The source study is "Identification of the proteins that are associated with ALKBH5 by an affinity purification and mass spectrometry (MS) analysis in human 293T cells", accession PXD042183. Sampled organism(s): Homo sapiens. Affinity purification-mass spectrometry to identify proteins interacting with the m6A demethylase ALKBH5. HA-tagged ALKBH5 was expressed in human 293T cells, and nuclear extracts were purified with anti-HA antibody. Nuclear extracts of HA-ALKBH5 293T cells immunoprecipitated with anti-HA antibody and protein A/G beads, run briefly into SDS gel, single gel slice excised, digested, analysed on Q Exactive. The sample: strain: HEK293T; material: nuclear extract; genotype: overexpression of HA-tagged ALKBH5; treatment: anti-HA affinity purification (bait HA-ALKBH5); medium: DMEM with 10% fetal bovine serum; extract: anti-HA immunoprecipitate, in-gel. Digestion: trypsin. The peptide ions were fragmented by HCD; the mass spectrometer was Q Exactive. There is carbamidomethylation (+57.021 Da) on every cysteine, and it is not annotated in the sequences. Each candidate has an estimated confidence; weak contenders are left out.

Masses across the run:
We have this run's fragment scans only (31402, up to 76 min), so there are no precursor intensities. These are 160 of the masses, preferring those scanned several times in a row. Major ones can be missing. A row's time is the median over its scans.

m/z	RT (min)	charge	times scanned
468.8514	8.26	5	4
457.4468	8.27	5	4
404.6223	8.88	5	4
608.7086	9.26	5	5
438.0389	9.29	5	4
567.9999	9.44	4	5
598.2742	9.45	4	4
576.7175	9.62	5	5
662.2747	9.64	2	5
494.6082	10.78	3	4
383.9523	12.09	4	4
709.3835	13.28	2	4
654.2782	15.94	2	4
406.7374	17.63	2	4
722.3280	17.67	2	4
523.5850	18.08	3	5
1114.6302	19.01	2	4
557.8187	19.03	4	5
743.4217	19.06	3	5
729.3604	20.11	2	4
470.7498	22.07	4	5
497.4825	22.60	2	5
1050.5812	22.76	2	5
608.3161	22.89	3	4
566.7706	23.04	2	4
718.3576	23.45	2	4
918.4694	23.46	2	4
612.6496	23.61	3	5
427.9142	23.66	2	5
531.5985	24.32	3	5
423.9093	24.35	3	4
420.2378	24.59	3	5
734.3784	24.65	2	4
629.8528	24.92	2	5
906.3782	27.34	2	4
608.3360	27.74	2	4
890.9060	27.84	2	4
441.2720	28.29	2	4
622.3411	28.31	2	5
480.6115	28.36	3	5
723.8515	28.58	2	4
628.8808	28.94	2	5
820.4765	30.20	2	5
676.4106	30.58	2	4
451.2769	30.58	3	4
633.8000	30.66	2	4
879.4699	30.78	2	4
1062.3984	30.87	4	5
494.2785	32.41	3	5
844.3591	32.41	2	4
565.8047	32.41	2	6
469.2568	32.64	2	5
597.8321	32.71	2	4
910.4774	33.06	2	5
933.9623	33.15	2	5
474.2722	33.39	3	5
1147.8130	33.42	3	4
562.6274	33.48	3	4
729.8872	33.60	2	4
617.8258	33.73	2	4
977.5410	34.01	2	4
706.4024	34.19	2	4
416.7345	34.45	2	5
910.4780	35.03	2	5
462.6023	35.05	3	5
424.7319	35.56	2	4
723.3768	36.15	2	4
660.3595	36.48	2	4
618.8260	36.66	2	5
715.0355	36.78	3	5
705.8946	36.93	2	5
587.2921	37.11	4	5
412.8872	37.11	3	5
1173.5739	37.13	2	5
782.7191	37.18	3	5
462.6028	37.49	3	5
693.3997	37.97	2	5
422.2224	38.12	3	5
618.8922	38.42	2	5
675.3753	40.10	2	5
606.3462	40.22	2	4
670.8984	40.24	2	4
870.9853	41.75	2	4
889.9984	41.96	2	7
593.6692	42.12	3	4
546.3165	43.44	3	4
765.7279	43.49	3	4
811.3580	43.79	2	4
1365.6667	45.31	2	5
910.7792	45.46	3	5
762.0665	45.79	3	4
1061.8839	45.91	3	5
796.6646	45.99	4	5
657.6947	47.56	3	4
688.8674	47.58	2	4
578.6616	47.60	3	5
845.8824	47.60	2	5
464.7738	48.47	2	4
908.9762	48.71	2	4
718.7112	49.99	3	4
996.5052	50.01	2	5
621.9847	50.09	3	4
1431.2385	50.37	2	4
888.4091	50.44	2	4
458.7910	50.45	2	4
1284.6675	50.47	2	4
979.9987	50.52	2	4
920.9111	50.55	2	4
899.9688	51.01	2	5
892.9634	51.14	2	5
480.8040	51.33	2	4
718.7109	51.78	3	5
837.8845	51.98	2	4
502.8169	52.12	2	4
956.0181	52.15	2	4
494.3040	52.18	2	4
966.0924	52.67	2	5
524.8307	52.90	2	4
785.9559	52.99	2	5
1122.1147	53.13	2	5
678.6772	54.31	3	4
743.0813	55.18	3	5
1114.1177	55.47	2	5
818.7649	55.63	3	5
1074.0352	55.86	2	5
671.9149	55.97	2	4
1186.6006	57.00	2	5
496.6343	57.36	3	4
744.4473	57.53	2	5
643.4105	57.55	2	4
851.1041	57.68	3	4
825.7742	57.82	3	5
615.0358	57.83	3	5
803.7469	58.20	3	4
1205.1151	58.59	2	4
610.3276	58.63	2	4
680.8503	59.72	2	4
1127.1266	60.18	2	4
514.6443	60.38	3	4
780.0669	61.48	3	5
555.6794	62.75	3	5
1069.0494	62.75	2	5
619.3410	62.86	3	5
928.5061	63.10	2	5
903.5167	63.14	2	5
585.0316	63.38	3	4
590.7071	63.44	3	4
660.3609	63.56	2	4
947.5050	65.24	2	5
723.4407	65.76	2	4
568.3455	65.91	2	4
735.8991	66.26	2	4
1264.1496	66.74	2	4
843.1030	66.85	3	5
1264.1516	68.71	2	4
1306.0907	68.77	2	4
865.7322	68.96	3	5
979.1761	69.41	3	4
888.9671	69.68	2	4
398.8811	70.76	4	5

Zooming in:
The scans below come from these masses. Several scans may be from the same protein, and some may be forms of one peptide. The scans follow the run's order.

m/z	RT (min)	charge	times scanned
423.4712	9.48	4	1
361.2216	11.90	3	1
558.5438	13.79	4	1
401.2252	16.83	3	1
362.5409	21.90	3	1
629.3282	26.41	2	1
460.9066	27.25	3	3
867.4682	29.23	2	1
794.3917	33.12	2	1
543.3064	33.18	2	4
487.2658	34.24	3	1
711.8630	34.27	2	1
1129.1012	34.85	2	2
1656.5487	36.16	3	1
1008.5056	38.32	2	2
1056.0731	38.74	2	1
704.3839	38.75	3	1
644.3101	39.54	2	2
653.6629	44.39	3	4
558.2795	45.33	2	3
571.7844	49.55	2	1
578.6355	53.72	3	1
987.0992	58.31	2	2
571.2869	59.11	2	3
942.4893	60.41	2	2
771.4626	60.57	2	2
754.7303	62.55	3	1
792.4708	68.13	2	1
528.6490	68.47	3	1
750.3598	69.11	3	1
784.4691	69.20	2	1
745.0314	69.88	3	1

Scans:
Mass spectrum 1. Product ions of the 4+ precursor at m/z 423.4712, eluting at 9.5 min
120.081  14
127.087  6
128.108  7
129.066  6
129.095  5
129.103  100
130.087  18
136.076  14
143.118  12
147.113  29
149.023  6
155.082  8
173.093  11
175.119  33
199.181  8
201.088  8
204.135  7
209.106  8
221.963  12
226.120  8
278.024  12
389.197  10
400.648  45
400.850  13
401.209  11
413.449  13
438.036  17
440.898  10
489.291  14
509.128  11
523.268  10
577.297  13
Matches: no reliable match

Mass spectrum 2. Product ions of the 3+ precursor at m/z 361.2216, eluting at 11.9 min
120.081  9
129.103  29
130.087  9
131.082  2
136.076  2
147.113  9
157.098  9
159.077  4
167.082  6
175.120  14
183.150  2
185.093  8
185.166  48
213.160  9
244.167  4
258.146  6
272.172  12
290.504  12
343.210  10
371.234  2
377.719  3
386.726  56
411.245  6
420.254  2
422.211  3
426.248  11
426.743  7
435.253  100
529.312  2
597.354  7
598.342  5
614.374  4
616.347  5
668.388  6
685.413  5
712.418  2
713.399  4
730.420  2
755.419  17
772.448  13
Matches:
#1 LVPSASVRPR (0.99)
Source protein: Alanine--tRNA ligase, mitochondrial (AARS2, Q5JTZ9)
Ion assignments:
y1 175.120
y2 272.172
y5 614.374
y6 685.413
y6++ 343.210
y7 772.448
y7++ 386.726
y8++ 435.253
y8+++ 290.504
b2 213.160
y3-NH3 411.245
y5-NH3 597.354
y6-NH3 668.388
y7-NH3 755.419
y7-H2O++ 377.719
y8-H2O++ 426.248
y8-NH3++ 426.743
a2 185.166
internal SA-CO 131.082
internal PS-CO 157.098
internal SA 159.077
internal PS-H2O 167.082
internal PS 185.093
internal ASV 258.146

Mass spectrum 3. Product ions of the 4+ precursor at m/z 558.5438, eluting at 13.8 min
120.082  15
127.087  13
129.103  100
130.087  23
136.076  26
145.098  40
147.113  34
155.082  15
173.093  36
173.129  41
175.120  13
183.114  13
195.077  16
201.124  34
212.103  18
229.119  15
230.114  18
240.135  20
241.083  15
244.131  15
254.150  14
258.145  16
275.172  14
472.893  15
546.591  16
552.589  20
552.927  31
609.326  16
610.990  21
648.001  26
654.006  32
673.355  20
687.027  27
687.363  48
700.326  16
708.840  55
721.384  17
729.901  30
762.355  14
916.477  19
Matches: unidentified

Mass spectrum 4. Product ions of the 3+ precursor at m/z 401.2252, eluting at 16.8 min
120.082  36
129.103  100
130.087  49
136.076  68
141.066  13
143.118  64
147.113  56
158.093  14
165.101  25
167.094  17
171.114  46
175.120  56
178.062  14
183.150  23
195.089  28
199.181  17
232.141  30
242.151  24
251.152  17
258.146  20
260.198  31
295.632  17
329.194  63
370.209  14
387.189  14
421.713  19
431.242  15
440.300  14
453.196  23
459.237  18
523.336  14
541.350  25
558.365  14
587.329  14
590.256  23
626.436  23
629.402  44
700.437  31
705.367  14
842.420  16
Matches: no peptide assigned

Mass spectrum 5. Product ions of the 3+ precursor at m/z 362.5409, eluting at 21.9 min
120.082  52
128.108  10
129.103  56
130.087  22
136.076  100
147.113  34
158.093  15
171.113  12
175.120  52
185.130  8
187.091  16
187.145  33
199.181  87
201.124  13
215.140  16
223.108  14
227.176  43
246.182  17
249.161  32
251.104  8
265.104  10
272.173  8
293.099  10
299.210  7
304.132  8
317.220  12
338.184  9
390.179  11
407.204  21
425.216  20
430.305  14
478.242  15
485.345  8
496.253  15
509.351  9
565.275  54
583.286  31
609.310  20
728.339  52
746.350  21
Matches:
#1 LLIYSASYR (0.99)
Ion assignments:
y1 175.120
y2 338.184
y3 425.216
y4 496.253
y5 583.286
y6 746.350
b2 227.176
y1-NH3 158.093
y3-H2O 407.204
y4-H2O 478.242
y5-H2O 565.275
y6-H2O 728.339
a2 199.181
internal YS-CO 223.108
internal YS 251.104
imm. Y 136.076

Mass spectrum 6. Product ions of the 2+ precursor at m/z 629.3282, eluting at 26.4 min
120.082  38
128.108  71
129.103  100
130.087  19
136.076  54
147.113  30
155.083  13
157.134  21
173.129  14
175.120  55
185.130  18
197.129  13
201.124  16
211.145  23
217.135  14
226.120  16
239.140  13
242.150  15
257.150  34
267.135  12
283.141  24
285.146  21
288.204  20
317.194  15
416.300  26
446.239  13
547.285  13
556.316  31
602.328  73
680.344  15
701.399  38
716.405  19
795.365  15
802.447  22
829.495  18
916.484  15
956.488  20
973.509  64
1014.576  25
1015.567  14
Matches:
#1 (ac)-LEGNTVGVEAAR (0.75)
Source protein: Ran GTPase-activating protein 1 (RANGAP1, P46060), if the peptide is right
Ion assignments:
y1 175.120
y3 317.194
y4 446.239
y6 602.328
y7 701.399
y8 802.447
y9 916.484
y10 973.509
b2 285.146
y10-NH3 956.488
b2-H2O 267.135
a1 128.108
a2 257.150
internal TV-CO 173.129
internal TV 201.124

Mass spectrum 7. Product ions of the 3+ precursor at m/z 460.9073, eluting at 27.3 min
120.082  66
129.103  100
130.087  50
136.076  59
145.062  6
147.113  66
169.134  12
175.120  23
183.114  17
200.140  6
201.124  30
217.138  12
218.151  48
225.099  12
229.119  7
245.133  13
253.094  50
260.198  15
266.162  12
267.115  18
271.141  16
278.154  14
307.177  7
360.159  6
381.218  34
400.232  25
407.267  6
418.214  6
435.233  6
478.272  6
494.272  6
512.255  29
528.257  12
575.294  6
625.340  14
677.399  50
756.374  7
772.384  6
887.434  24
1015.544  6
Matches:
#1 LDHKFDLMYAK (0.99)
Source protein: Tubulin alpha-1A chain (TUBA1A, Q71U36) (or a close relative)
Ion assignments:
y1 147.113
y2 218.151
y3 381.218
y4 512.255
y5 625.340
y7 887.434
y8 1015.544
b2 229.119
b4 494.272
b6 756.374
b7++ 435.233
y1-H2O 129.103
y1-NH3 130.087
y2-H2O 200.140
a2 201.124
internal LM-CO 217.138
internal DH-CO 225.099
internal LM 245.133
internal DH 253.094
internal HK 266.162
internal DLM 360.159
internal DHKF 528.257
imm. F 120.082
imm. Y 136.076

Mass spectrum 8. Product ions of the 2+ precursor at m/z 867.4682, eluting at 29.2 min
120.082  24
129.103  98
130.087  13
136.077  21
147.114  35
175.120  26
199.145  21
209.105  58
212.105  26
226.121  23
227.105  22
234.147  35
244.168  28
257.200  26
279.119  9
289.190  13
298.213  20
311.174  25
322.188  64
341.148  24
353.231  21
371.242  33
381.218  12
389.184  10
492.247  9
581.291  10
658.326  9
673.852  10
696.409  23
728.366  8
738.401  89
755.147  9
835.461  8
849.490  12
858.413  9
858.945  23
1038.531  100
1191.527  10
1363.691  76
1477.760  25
Matches:
#1 KKNPEVPVNFAEFSK (0.99)
Source protein: High mobility group protein B3 (HMGB3, O15347)
Ion assignments:
y1 147.114
y2 234.147
y3 381.218
y5 581.291
y6 728.366
y9 1038.531
y12 1363.691
y13 1477.760
b2 257.200
b3 371.242
b6 696.409
y1-H2O 129.103
y1-NH3 130.087
y4-H2O 492.247
y12-NH3++ 673.852
b3-H2O 353.231
prec-NH3++ 858.945
internal NP 212.105
internal PE 227.105
internal PVN 311.174
internal NPE 341.148
internal PVNFAE 658.326
imm. F 120.082

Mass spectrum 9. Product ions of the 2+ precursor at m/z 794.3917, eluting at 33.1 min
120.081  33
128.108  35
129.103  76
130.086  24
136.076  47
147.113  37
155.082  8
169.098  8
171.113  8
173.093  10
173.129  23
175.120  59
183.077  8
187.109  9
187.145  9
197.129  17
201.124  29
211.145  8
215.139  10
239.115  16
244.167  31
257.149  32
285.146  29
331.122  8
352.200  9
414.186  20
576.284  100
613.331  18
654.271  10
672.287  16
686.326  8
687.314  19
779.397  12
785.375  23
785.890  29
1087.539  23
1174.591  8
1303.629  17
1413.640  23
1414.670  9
Matches:
#1 (ac)-LEESGGGLVQPGGSMK (0.40)
Ion assignments:
y1 147.113
y6 576.284
y13 1174.591
y14 1303.629
b2 285.146
b3 414.186
b7 672.287
b8 785.375
y1-H2O 129.103
y1-NH3 130.086
y7-H2O 686.326
y7-NH3 687.314
y15-H2O 1414.670
b7-H2O 654.271
a1 128.108
a2 257.149
internal PG 155.082
internal GL 171.113

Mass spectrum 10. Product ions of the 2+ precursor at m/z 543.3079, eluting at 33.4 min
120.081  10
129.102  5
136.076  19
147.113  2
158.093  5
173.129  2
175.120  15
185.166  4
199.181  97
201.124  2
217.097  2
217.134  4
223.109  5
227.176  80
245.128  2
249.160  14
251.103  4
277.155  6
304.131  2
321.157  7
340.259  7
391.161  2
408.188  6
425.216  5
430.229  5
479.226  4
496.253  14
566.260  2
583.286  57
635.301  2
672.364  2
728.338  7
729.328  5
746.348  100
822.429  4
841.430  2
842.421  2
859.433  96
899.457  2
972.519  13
Same neutral mass as scan 5, at another charge, but 11 min later. Recurring here: that scan's b2, y1, y3, y4, y5 and y6.
Matches:
#1 LLIYSASYR (0.99)
Ion assignments:
y1 175.120
y3 425.216
y4 496.253
y5 583.286
y6 746.348
y7 859.433
y8 972.519
b2 227.176
b3 340.259
y1-NH3 158.093
y2-NH3 321.157
y3-NH3 408.188
y4-NH3 479.226
y5-NH3 566.260
y6-H2O 728.338
y6-NH3 729.328
y7-H2O 841.430
a2 199.181
internal YS-CO 223.109
internal IY-CO 249.160
internal YS 251.103
internal IY 277.155
imm. Y 136.076

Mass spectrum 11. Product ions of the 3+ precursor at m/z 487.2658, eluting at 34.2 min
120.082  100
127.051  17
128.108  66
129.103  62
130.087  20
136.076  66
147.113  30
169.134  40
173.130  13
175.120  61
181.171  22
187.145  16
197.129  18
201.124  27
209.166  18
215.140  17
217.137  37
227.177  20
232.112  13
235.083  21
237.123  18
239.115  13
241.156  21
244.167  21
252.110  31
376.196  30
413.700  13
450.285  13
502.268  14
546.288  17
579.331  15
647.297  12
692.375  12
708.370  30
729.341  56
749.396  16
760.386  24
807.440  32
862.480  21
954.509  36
Matches:
#1 (ac)-LVNHFVEEFKR (0.75)
Source protein: Heat shock 70 kDa protein 1A (HSPA1A, P0DMV8), if the peptide is right
Ion assignments:
y1 175.120
y3 450.285
y4 579.331
y5 708.370
y6 807.440
y7 954.509
y8++ 546.288
a1 128.108
a2 227.177
imm. F 120.082

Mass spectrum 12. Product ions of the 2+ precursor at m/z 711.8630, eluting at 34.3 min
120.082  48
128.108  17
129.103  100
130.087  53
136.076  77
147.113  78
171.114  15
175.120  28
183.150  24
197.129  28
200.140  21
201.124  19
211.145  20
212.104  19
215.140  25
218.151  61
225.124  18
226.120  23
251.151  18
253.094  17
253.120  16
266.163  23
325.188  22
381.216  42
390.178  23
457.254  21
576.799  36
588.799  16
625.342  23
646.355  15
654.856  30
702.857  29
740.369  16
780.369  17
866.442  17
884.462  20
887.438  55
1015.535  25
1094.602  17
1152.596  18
Compared with scan 7, the neutral mass is about 42.01 Da heavier. Recurring here: that scan's y1, y2, y3, y5, y7 and y8.
Matches:
#1 (ac)-LDHKFDLMYAK (0.80)
Source protein: Tubulin alpha-1A chain (TUBA1A, Q71U36) (or a close relative), if the peptide is right
Ion assignments:
y1 147.113
y2 218.151
y3 381.216
y5 625.342
y6 740.369
y7 887.438
y8 1015.535
y9 1152.596
y9++ 576.799
y1-H2O 129.103
y1-NH3 130.087
y2-H2O 200.140
y2-NH3 201.124
b2-H2O 253.120
b3-H2O 390.178
b6-H2O 780.369
a1 128.108
prec-H2O++ 702.857
internal DH 253.094
internal HK 266.163
imm. F 120.082
imm. Y 136.076

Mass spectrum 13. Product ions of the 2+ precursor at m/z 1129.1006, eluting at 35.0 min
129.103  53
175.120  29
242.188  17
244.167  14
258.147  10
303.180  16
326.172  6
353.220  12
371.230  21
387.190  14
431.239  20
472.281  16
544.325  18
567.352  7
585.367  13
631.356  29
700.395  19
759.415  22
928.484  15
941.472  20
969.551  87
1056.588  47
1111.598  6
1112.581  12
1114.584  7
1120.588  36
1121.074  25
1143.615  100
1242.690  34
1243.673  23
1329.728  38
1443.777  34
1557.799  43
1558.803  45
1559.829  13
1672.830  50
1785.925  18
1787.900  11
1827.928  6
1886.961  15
Matches:
#1 LKETIDNNSVSSPLQSLQQR (0.99)
Source protein: Eukaryotic translation initiation factor 3 subunit E (EIF3E, P60228)
Ion assignments:
y1 175.120
y2 303.180
y3 431.239
y4 544.325
y5 631.356
y6 759.415
y8 969.551
y9 1056.588
y10 1143.615
y11 1242.690
y12 1329.728
y13 1443.777
y14 1557.799
y15 1672.830
y16 1785.925
y17 1886.961
b2 242.188
b3 371.230
b4 472.281
b5 585.367
b6 700.395
b8 928.484
b10 1114.584
b3-H2O 353.220
b5-H2O 567.352
prec-NH3++ 1120.588
internal KE 258.147
y14 M+1 1558.803

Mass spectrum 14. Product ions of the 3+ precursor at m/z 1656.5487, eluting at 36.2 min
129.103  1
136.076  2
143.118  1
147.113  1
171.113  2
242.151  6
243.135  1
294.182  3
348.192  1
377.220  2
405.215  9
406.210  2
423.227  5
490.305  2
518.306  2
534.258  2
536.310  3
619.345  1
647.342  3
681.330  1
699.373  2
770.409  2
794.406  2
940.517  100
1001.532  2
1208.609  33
Matches: no peptide assigned

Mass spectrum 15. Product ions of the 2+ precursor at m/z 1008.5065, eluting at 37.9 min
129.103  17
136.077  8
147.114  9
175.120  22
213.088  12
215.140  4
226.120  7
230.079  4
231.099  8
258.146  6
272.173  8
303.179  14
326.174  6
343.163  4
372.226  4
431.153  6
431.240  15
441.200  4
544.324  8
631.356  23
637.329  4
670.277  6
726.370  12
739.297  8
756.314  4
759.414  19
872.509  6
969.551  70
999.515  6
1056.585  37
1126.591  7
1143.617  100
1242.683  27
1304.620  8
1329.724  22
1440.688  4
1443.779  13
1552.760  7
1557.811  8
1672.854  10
Against scan 13, this peptide measures about 241.19 Da lighter. Recurring here: scan 13's y8, y9, y10, y11, y12, y13, y14 and y15. Moved by the same mass: scan 13's b4 to 231.099 (b2 here).
Matches:
#1 ETIDNNSVSSPLQSLQQR (0.99)
Source protein: Eukaryotic translation initiation factor 3 subunit E (EIF3E, P60228)
Ion assignments:
y1 175.120
y2 303.179
y3 431.240
y4 544.324
y5 631.356
y6 759.414
y7 872.509
y8 969.551
y9 1056.585
y10 1143.617
y11 1242.683
y12 1329.724
y13 1443.779
y14 1557.811
y15 1672.854
b2 231.099
y10-NH3 1126.591
b2-H2O 213.088
b3-H2O 326.174
b4-H2O 441.200
b6-NH3 670.277
b7-H2O 756.314
prec-H2O++ 999.515
internal TI 215.140
internal DN 230.079
internal IDN 343.163
internal DNNS 431.153

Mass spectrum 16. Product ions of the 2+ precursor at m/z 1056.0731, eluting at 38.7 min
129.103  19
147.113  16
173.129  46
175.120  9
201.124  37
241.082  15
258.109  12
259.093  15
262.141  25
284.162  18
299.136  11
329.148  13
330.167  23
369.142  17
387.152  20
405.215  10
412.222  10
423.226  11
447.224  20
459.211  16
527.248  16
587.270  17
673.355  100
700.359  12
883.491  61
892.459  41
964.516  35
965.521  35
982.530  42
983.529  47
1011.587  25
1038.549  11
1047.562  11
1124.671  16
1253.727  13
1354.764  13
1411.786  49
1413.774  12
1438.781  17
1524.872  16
Matches:
#1 SIEEQLGTEIKPIPSNIDK (0.99)
Source protein: Probable ATP-dependent RNA helicase DDX6 (DDX6, P26196)
Ion assignments:
y1 147.113
y2 262.141
y6 673.355
y8 883.491
y9 1011.587
y10 1124.671
y11 1253.727
y12 1354.764
y13 1411.786
y14 1524.872
b2 201.124
b3 330.167
b4 459.211
b5 587.270
b6 700.359
b13 1438.781
y1-H2O 129.103
a2 173.129
prec-NH3++ 1047.562
internal EE-H2O 241.082
internal EQ 258.109
internal EE 259.093
internal PSN 299.136
internal EEQ-H2O 369.142
internal EEQ 387.152
internal IPSN 412.222
internal PSNID 527.248

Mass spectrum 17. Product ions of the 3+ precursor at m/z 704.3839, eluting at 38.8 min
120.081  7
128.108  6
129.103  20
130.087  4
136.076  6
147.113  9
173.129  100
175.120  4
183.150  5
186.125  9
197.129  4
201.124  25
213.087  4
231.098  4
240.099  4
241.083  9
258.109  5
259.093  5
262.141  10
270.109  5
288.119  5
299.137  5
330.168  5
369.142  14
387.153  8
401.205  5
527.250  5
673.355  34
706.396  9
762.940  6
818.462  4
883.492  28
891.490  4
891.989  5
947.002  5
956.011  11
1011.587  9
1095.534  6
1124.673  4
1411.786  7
Same neutral mass as scan 16, in a different charge state and at about the same time. Recurring here: scan 16's b3, y1, y2, y6, y8, y9, y10 and y13.
Matches:
#1 SIEEQLGTEIKPIPSNIDK (0.99)
Source protein: Probable ATP-dependent RNA helicase DDX6 (DDX6, P26196)
Ion assignments:
y1 147.113
y2 262.141
y6 673.355
y8 883.492
y9 1011.587
y10 1124.673
y13 1411.786
y13++ 706.396
y14++ 762.940
y16++ 891.490
y17++ 956.011
b2 201.124
b3 330.168
y1-H2O 129.103
y1-NH3 130.087
y15-NH3++ 818.462
y17-H2O++ 947.002
a2 173.129
internal TE-H2O 213.087
internal TE 231.098
internal EQ-H2O 240.099
internal EE-H2O 241.083
internal EQ 258.109
internal EE 259.093
internal GTE-H2O 270.109
internal GTE 288.119
internal PSN 299.137
internal EEQ-H2O 369.142
internal EEQ 387.153
internal LGTE 401.205
internal PSNID 527.250
y16++ M+1 891.989

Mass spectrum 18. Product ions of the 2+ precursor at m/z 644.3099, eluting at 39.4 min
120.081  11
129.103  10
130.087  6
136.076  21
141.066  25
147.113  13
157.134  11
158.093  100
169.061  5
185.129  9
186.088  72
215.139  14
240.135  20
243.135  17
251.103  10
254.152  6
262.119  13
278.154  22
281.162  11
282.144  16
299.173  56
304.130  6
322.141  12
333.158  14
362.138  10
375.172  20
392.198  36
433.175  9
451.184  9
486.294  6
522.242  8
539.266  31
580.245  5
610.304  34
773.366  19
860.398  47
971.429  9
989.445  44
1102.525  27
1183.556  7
Matches:
#1 NALESYAFNMK (0.99)
Source protein: Heat shock 70 kDa protein 1A (HSPA1A, P0DMV8) (or a close relative)
Ion assignments:
y1 147.113
y2 278.154
y3 392.198
y4 539.266
y5 610.304
y6 773.366
y7 860.398
y8 989.445
y9 1102.525
b2 186.088
b3 299.173
y1-H2O 129.103
y1-NH3 130.087
y3-NH3 375.172
y4-NH3 522.242
y8-H2O 971.429
b2-NH3 169.061
b3-H2O 281.162
b3-NH3 282.144
a2 158.093
internal AL-CO 157.134
internal AL 185.129
internal LE-CO 215.139
internal LE 243.135
internal SY 251.103
internal FN 262.119
internal SYA-H2O 304.130
internal SYA 322.141
internal AFN 333.158
internal ESYA 451.184
imm. F 120.081
imm. Y 136.076

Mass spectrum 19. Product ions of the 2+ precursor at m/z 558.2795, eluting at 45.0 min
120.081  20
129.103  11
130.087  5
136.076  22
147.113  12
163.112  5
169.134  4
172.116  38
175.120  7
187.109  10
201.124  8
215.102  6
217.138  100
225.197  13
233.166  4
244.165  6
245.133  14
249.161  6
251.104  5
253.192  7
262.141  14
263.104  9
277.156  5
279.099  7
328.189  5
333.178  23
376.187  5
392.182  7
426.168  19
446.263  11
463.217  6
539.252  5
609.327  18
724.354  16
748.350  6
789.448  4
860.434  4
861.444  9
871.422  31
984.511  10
Matches:
#1 MLFDYLADK (0.99)
Source protein: Eukaryotic translation initiation factor 3 subunit E (EIF3E, P60228)
Ion assignments:
y1 147.113
y2 262.141
y3 333.178
y4 446.263
y5 609.327
y6 724.354
y7 871.422
y8 984.511
b2 245.133
y1-H2O 129.103
y1-NH3 130.087
a2 217.138
internal YL-CO 249.161
internal DY-CO 251.104
internal FD 263.104
internal YL 277.156
internal DY 279.099
internal LFD 376.187
internal DYL 392.182
internal FDY 426.168
internal DYLA 463.217
internal LFDY 539.252
imm. F 120.081
imm. Y 136.076

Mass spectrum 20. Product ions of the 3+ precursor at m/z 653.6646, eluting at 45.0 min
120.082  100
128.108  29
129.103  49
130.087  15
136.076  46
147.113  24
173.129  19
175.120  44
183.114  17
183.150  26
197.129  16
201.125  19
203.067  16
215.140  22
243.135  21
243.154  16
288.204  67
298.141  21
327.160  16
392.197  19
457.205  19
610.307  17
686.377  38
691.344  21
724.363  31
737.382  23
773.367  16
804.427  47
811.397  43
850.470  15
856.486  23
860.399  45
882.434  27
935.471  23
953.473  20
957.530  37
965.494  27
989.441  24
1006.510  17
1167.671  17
Relative to scan 18, this peptide measures about 671.37 Da heavier. Shared peaks include that scan's y1, y3, y5, y6, y7 and y8.
Matches:
#1 ERVSAKN(deam)ALESYAFNMK (0.80)
#2 ERVSAKNALESYAFNMK with an M+1 precursor (0.10)
Either deamidation, or the instrument picked a heavier isotope.
Source protein: Heat shock 70 kDa protein 1A (HSPA1A, P0DMV8)
Ion assignments (first sequence):
y1 147.113
y3 392.197
y5 610.307
y6 773.367
y7 860.399
y8 989.441
y1-H2O 129.103
y1-NH3 130.087
imm. F 120.082
imm. Y 136.076

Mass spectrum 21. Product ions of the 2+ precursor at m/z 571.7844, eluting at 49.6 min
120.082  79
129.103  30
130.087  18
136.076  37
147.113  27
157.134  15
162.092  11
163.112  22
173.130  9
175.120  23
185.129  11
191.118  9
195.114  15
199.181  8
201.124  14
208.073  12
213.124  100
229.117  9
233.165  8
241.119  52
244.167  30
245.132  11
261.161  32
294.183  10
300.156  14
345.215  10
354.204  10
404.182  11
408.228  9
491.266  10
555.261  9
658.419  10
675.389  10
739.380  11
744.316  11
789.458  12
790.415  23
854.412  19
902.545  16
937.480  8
Matches:
#1 (ac)-VFDAIM(ox)NFK (0.90)
Source protein: Elongation factor 2 (EEF2, P13639)
Ion assignments:
y1 147.113
y2 294.183
y3 408.228
y4 555.261
y6 739.380
y7 854.412
b3 404.182
y1-H2O 129.103
y1-NH3 130.087
y4-CH4SO 491.266
y6-CH4SO 675.389
y7-CH4SO 790.415
y8-CH4SO 937.480
a2 261.161
internal DAI 300.156
imm. F 120.082

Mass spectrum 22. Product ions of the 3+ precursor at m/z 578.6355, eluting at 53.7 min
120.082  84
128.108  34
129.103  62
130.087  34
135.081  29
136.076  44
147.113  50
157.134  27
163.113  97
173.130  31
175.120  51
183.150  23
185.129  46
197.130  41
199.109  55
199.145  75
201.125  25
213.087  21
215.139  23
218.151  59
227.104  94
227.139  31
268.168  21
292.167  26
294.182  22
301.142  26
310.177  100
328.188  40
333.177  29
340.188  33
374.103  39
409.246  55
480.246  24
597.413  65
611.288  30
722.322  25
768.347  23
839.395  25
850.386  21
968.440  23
Matches:
#1 (ac)-ALTVPELTQQMFDAK (0.90)
Source protein: Tubulin beta-4B chain (TUBB4B, P68371) (or a close relative)
Ion assignments:
y1 147.113
y2 218.151
y3 333.177
y4 480.246
y5 611.288
b2 227.139
b3 328.188
y1-H2O 129.103
y1-NH3 130.087
y2-NH3 201.125
y6-NH3 722.322
y7-NH3 850.386
b3-H2O 310.177
b4-H2O 409.246
a2 199.145
internal VP 197.130
internal PE-CO 199.109
internal LT 215.139
internal PE 227.104
internal PEL 340.188
imm. F 120.082

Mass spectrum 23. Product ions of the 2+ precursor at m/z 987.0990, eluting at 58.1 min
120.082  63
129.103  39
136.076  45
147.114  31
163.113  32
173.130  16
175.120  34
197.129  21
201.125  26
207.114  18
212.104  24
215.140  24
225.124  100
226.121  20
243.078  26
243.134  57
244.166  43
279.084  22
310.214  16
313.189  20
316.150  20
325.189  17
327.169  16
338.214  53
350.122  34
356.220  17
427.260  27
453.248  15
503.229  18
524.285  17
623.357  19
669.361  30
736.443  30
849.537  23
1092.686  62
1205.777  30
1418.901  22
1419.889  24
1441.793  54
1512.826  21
Matches:
#1 (ac)-VTIAQGGVLPNIQAVLLPK (0.90)
Source protein: Histone H2A type 1-A (H2AC1, Q96QV6) (or a close relative)
Ion assignments:
y1 147.114
y2 244.166
y10 1092.686
y11 1205.777
y14 1418.901
b2 243.134
b3 356.220
b4 427.260
b7 669.361
y1-H2O 129.103
b2-H2O 225.124
b3-H2O 338.214
a2 215.140
internal PN 212.104
internal VLP 310.214
internal IAQ 313.189
internal LPN 325.189
internal PNIQ 453.248
internal PNIQA 524.285
internal PNIQAV 623.357

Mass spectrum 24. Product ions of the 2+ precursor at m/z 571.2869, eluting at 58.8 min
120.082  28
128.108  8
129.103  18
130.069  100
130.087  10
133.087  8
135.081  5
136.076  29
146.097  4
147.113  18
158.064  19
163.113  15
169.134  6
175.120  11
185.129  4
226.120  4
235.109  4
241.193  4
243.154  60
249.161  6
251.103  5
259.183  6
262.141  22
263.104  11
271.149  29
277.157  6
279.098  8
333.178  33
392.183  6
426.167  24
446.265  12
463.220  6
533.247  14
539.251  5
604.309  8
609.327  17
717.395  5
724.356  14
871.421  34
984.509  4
Compared with scan 19, this peptide measures about 26.01 Da heavier. The peaks in common include that scan's y1, y2, y3, y4, y5, y6, y7 and y8. Shifted by that mass: scan 19's b2 to 271.149.
Matches:
#1 (+26)-MLFDYLADK (0.90)
Source protein: Eukaryotic translation initiation factor 3 subunit E (EIF3E, P60228)
Ion assignments:
y1 147.113
y2 262.141
y3 333.178
y4 446.265
y5 609.327
y6 724.356
y7 871.421
y8 984.509
b1 158.064
b2 271.149
b4 533.247
y1-H2O 129.103
y1-NH3 130.087
a1 130.069
a2 243.154
internal LA 185.129
internal FD-CO 235.109
internal YL-CO 249.161
internal DY-CO 251.103
internal FD 263.104
internal YL 277.157
internal DY 279.098
internal DYL 392.183
internal FDY 426.167
internal DYLA 463.220
internal LFDY 539.251
imm. F 120.082
imm. Y 136.076

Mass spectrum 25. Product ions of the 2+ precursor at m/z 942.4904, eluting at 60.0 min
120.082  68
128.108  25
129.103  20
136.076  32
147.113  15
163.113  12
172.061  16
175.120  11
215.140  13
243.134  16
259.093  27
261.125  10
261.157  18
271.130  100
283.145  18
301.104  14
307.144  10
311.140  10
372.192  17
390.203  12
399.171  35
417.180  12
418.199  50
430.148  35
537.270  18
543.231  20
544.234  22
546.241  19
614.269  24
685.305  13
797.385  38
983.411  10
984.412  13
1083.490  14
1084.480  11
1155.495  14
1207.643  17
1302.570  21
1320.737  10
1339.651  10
Matches:
#1 (ac)-MAATFIGNSTAIQELFK (0.35)
Source protein: Tubulin beta-4A chain (TUBB4A, P04350), if the peptide is right
Ion assignments:
y1 147.113
y11 1207.643
y12 1320.737
b4 417.180
y1-H2O 129.103
b4-H2O 399.171
b5-H2O 546.241
internal ELF-H2O 372.192
internal ELF 390.203
imm. F 120.082

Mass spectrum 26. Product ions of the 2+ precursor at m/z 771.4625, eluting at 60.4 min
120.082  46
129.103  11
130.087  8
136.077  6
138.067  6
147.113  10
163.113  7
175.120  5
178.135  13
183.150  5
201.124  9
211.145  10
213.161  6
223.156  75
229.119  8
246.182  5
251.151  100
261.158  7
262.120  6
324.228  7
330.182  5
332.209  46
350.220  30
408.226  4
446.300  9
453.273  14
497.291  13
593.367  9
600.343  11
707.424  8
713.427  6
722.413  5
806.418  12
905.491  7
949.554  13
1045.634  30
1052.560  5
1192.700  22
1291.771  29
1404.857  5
Matches:
#1 HLVFPLLEFLSVK (0.99)
Source protein: Eukaryotic translation initiation factor 3 subunit E (EIF3E, P60228)
Ion assignments:
y1 147.113
y2 246.182
y4 446.300
y5 593.367
y6 722.413
y9 1045.634
y10 1192.700
y11 1291.771
y12 1404.857
b2 251.151
b3 350.220
b4 497.291
b6 707.424
b8 949.554
y1-H2O 129.103
y1-NH3 130.087
b3-H2O 332.209
a2 223.156
internal PL-CO 183.150
internal LS 201.124
internal PL 211.145
internal LV 213.161
internal PLL 324.228
internal PLLE 453.273
internal PLLEF 600.343
internal PLLEFL 713.427
imm. F 120.082
Likely interfering peptide: VEGTEPTTAFNLFVGNLNFNK (3+, m/z 771.39): b2 229.119, y2 261.158, y3 408.226, y7 806.418, y8 905.491, y9 1052.560

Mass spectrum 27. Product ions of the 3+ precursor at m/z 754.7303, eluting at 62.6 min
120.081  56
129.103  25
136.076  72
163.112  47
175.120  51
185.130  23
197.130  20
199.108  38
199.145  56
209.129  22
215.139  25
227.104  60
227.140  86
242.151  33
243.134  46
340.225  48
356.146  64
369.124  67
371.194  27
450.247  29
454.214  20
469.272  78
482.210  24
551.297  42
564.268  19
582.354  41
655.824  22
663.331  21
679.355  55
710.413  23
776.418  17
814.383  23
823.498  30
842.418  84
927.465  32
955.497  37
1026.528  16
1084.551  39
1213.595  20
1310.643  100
Matches:
#1 (ac)-ALLELQLEPEELYQTFQR (0.85)
Source protein: Elongation factor 2 (EEF2, P13639)
Ion assignments:
y1 175.120
y3 450.247
y4 551.297
y5 679.355
y6 842.418
y7 955.497
y8 1084.551
y9 1213.595
y10 1310.643
y10++ 655.824
b2 227.140
b3 340.225
b4 469.272
b5 582.354
b6 710.413
b7 823.498
b2-H2O 209.129
a2 199.145
internal EP-CO 199.108
internal LE-CO 215.139
internal EP 227.104
internal LQ 242.151
internal LE 243.134
internal EPE 356.146
internal ELQ 371.194
imm. F 120.081
imm. Y 136.076

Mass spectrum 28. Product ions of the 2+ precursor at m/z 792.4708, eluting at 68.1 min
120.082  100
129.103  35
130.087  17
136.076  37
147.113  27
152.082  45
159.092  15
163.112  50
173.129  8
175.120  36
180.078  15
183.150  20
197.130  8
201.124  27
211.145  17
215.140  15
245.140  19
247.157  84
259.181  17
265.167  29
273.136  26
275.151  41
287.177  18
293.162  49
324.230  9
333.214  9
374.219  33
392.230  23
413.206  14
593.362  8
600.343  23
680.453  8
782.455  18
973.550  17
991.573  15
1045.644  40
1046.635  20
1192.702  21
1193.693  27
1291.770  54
Compared with scan 26, this peptide measures about 42.02 Da heavier. Recurring here: scan 26's y1, y5, y10 and y11. Moved by the same mass: that scan's b2 to 293.162, b3 to 392.230, b8 to 991.573.
Matches:
#1 (ac)-HLVFPLLEFLSVK (0.80)
Source protein: Eukaryotic translation initiation factor 3 subunit E (EIF3E, P60228), if the peptide is right
Ion assignments:
y1 147.113
y3 333.214
y5 593.362
y10 1192.702
y11 1291.770
b1 180.078
b2 293.162
b3 392.230
b8 991.573
y1-H2O 129.103
y1-NH3 130.087
b2-H2O 275.151
b3-H2O 374.219
b8-H2O 973.550
a1 152.082
a2 265.167
internal LS-CO 173.129
internal PL-CO 183.150
internal LS 201.124
internal PL 211.145
internal PLL 324.230
internal PLLEF 600.343
imm. F 120.082

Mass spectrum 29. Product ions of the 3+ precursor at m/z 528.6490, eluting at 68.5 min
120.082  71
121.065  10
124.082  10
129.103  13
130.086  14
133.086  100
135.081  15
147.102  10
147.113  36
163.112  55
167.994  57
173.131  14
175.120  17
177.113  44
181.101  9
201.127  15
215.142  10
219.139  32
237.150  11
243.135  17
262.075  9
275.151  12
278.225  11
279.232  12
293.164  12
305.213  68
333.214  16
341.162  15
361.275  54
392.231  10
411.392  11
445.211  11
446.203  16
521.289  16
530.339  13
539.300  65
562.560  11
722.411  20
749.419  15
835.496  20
Compared with scan 26, this peptide measures about 42.01 Da heavier. The peaks in common include that scan's y1 and y6. Shifted by that mass: that scan's b2 to 293.164, b3 to 392.231, b4 to 539.300.
Matches:
#1 (ac)-HLVFPLLEFLSVK (0.90)
Source protein: Eukaryotic translation initiation factor 3 subunit E (EIF3E, P60228)
Ion assignments:
y1 147.113
y3 333.214
y6 722.411
y7 835.496
b2 293.164
b3 392.231
b4 539.300
y1-H2O 129.103
y1-NH3 130.086
y4-NH3++ 215.142
b2-H2O 275.151
b4-H2O 521.289
imm. F 120.082

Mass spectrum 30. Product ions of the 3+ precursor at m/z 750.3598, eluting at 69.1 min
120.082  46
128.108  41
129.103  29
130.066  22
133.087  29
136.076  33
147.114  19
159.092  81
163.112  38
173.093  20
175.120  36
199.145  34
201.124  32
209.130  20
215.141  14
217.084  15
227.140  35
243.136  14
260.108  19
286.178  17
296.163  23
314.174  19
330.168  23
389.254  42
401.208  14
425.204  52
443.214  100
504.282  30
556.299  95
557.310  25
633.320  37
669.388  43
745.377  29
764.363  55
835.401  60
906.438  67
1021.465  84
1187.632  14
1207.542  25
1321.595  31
Matches:
#1 (ac)-LASEILMQNWDAAMEDLTR (0.90)
Source protein: Eukaryotic translation initiation factor 3 subunit E (EIF3E, P60228)
Ion assignments:
y1 175.120
y3 389.254
y4 504.282
y5 633.320
y6 764.363
y7 835.401
y8 906.438
y9 1021.465
y10 1207.542
y11 1321.595
b2 227.140
b3 314.174
b4 443.214
b5 556.299
b6 669.388
b2-H2O 209.130
b3-H2O 296.163
b4-H2O 425.204
a1 128.108
a2 199.145
a3 286.178
internal LT 215.141
internal SE 217.084
internal EI 243.136
internal MQ 260.108
internal SEI 330.168
internal ASEI 401.208
imm. W 159.092

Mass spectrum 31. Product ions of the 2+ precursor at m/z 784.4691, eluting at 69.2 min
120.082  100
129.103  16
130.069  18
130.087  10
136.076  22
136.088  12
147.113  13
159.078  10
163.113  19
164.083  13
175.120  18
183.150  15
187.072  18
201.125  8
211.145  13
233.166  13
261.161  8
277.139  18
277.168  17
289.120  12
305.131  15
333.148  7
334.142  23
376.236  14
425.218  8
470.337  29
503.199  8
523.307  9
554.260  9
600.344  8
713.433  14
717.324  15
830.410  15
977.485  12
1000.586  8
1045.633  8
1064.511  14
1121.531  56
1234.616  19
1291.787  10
Matches:
#1 (+26)-HLVFPLLEFLSVK (0.40)
Source protein: Eukaryotic translation initiation factor 3 subunit E (EIF3E, P60228), if the peptide is right
Ion assignments:
y1 147.113
y9 1045.633
y11 1291.787
b1 164.083
b2 277.168
b3 376.236
b4 523.307
y1-H2O 129.103
y1-NH3 130.087
a1 136.088
internal PLLEF 600.344
imm. F 120.082

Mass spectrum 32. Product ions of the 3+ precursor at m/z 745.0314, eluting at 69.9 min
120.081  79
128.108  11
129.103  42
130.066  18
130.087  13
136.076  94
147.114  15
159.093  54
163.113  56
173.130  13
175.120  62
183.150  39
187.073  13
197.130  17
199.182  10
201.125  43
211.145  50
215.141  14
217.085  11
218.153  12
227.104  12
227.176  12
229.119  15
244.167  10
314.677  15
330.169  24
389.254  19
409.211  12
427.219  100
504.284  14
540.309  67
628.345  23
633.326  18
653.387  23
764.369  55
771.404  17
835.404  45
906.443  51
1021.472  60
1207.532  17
Relative to scan 30, this peptide measures about 15.99 Da lighter. Shared peaks include scan 30's y1, y3, y4, y5, y6, y7, y8 and y9. Moved by the same mass: that scan's b4 to 427.219, b5 to 540.309, b6 to 653.387.
Matches:
#1 (+26)-LASEILMQNWDAAMEDLTR (0.85)
Source protein: Eukaryotic translation initiation factor 3 subunit E (EIF3E, P60228)
Ion assignments:
y1 175.120
y3 389.254
y4 504.284
y5 633.326
y6 764.369
y7 835.404
y8 906.443
y9 1021.472
b2 211.145
b4 427.219
b5 540.309
b6 653.387
b4-H2O 409.211
a2 183.150
internal DA 187.073
internal LT-H2O 197.130
internal IL-CO 199.182
internal DL-CO 201.125
internal LT 215.141
internal SE 217.085
internal IL 227.176
internal DL 229.119
internal SEI 330.169
imm. W 159.093

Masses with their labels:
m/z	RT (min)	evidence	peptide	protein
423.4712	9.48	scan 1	not assigned	-
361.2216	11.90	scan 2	LVPSASVRPR	AARS2
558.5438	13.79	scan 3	not assigned	-
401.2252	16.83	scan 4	not assigned	-
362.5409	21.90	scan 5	LLIYSASYR	-
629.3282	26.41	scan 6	(ac)-LEGNTVGVEAAR (uncertain)	RANGAP1, if the peptide is right
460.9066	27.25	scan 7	LDHKFDLMYAK	TUBA1A (or a close relative)
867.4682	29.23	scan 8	KKNPEVPVNFAEFSK	HMGB3
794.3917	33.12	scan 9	(ac)-LEESGGGLVQPGGSMK (only a guess)	-
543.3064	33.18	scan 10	LLIYSASYR	-
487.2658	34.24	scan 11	(ac)-LVNHFVEEFKR (uncertain)	HSPA1A, if the peptide is right
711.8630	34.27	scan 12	(ac)-LDHKFDLMYAK (uncertain)	TUBA1A (or a close relative), if the peptide is right
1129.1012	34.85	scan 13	LKETIDNNSVSSPLQSLQQR	EIF3E
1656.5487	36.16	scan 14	not assigned	-
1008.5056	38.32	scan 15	ETIDNNSVSSPLQSLQQR	EIF3E
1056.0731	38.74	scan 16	SIEEQLGTEIKPIPSNIDK	DDX6
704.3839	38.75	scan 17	SIEEQLGTEIKPIPSNIDK	DDX6
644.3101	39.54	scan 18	NALESYAFNMK	HSPA1A (or a close relative)
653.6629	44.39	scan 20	ERVSAKN(deam)ALESYAFNMK (uncertain)	HSPA1A
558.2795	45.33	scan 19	MLFDYLADK	EIF3E
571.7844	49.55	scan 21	(ac)-VFDAIM(ox)NFK	EEF2
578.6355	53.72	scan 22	(ac)-ALTVPELTQQMFDAK	TUBB4B (or a close relative)
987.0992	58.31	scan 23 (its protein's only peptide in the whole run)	(ac)-VTIAQGGVLPNIQAVLLPK	H2AC1 (or a close relative) (rests on one peptide)
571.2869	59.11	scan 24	(+26)-MLFDYLADK	EIF3E
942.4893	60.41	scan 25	(ac)-MAATFIGNSTAIQELFK (only a guess)	TUBB4A, if the peptide is right
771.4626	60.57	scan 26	HLVFPLLEFLSVK	EIF3E
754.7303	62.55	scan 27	(ac)-ALLELQLEPEELYQTFQR	EEF2
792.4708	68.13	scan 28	(ac)-HLVFPLLEFLSVK (uncertain)	EIF3E, if the peptide is right
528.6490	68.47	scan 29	(ac)-HLVFPLLEFLSVK	EIF3E
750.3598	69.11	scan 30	(ac)-LASEILMQNWDAAMEDLTR	EIF3E
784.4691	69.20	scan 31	(+26)-HLVFPLLEFLSVK (only a guess)	EIF3E, if the peptide is right
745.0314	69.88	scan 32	(+26)-LASEILMQNWDAAMEDLTR	EIF3E

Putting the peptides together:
- Scans 13, 15, 19, 24, 26, 29, 30 and 32: 5 peptides of Eukaryotic translation initiation factor 3 subunit E (EIF3E, P60228). These scans cover residues 17-29, 112-120 and 173-211 of its 445 residues. Scans 28 and 31 may belong here too.
- Scans 18 and 20: 2 peptides of Heat shock 70 kDa protein 1A (HSPA1A, P0DMV8). These scans cover residues 534-550 of its 641 residues. 1 of the peptides could also come from a close relative. Scan 11 may belong here too.
- Scans 21 and 27: 2 peptides of Elongation factor 2 (EEF2, P13639). These scans cover residues 163-180 and 300-308 of its 858 residues.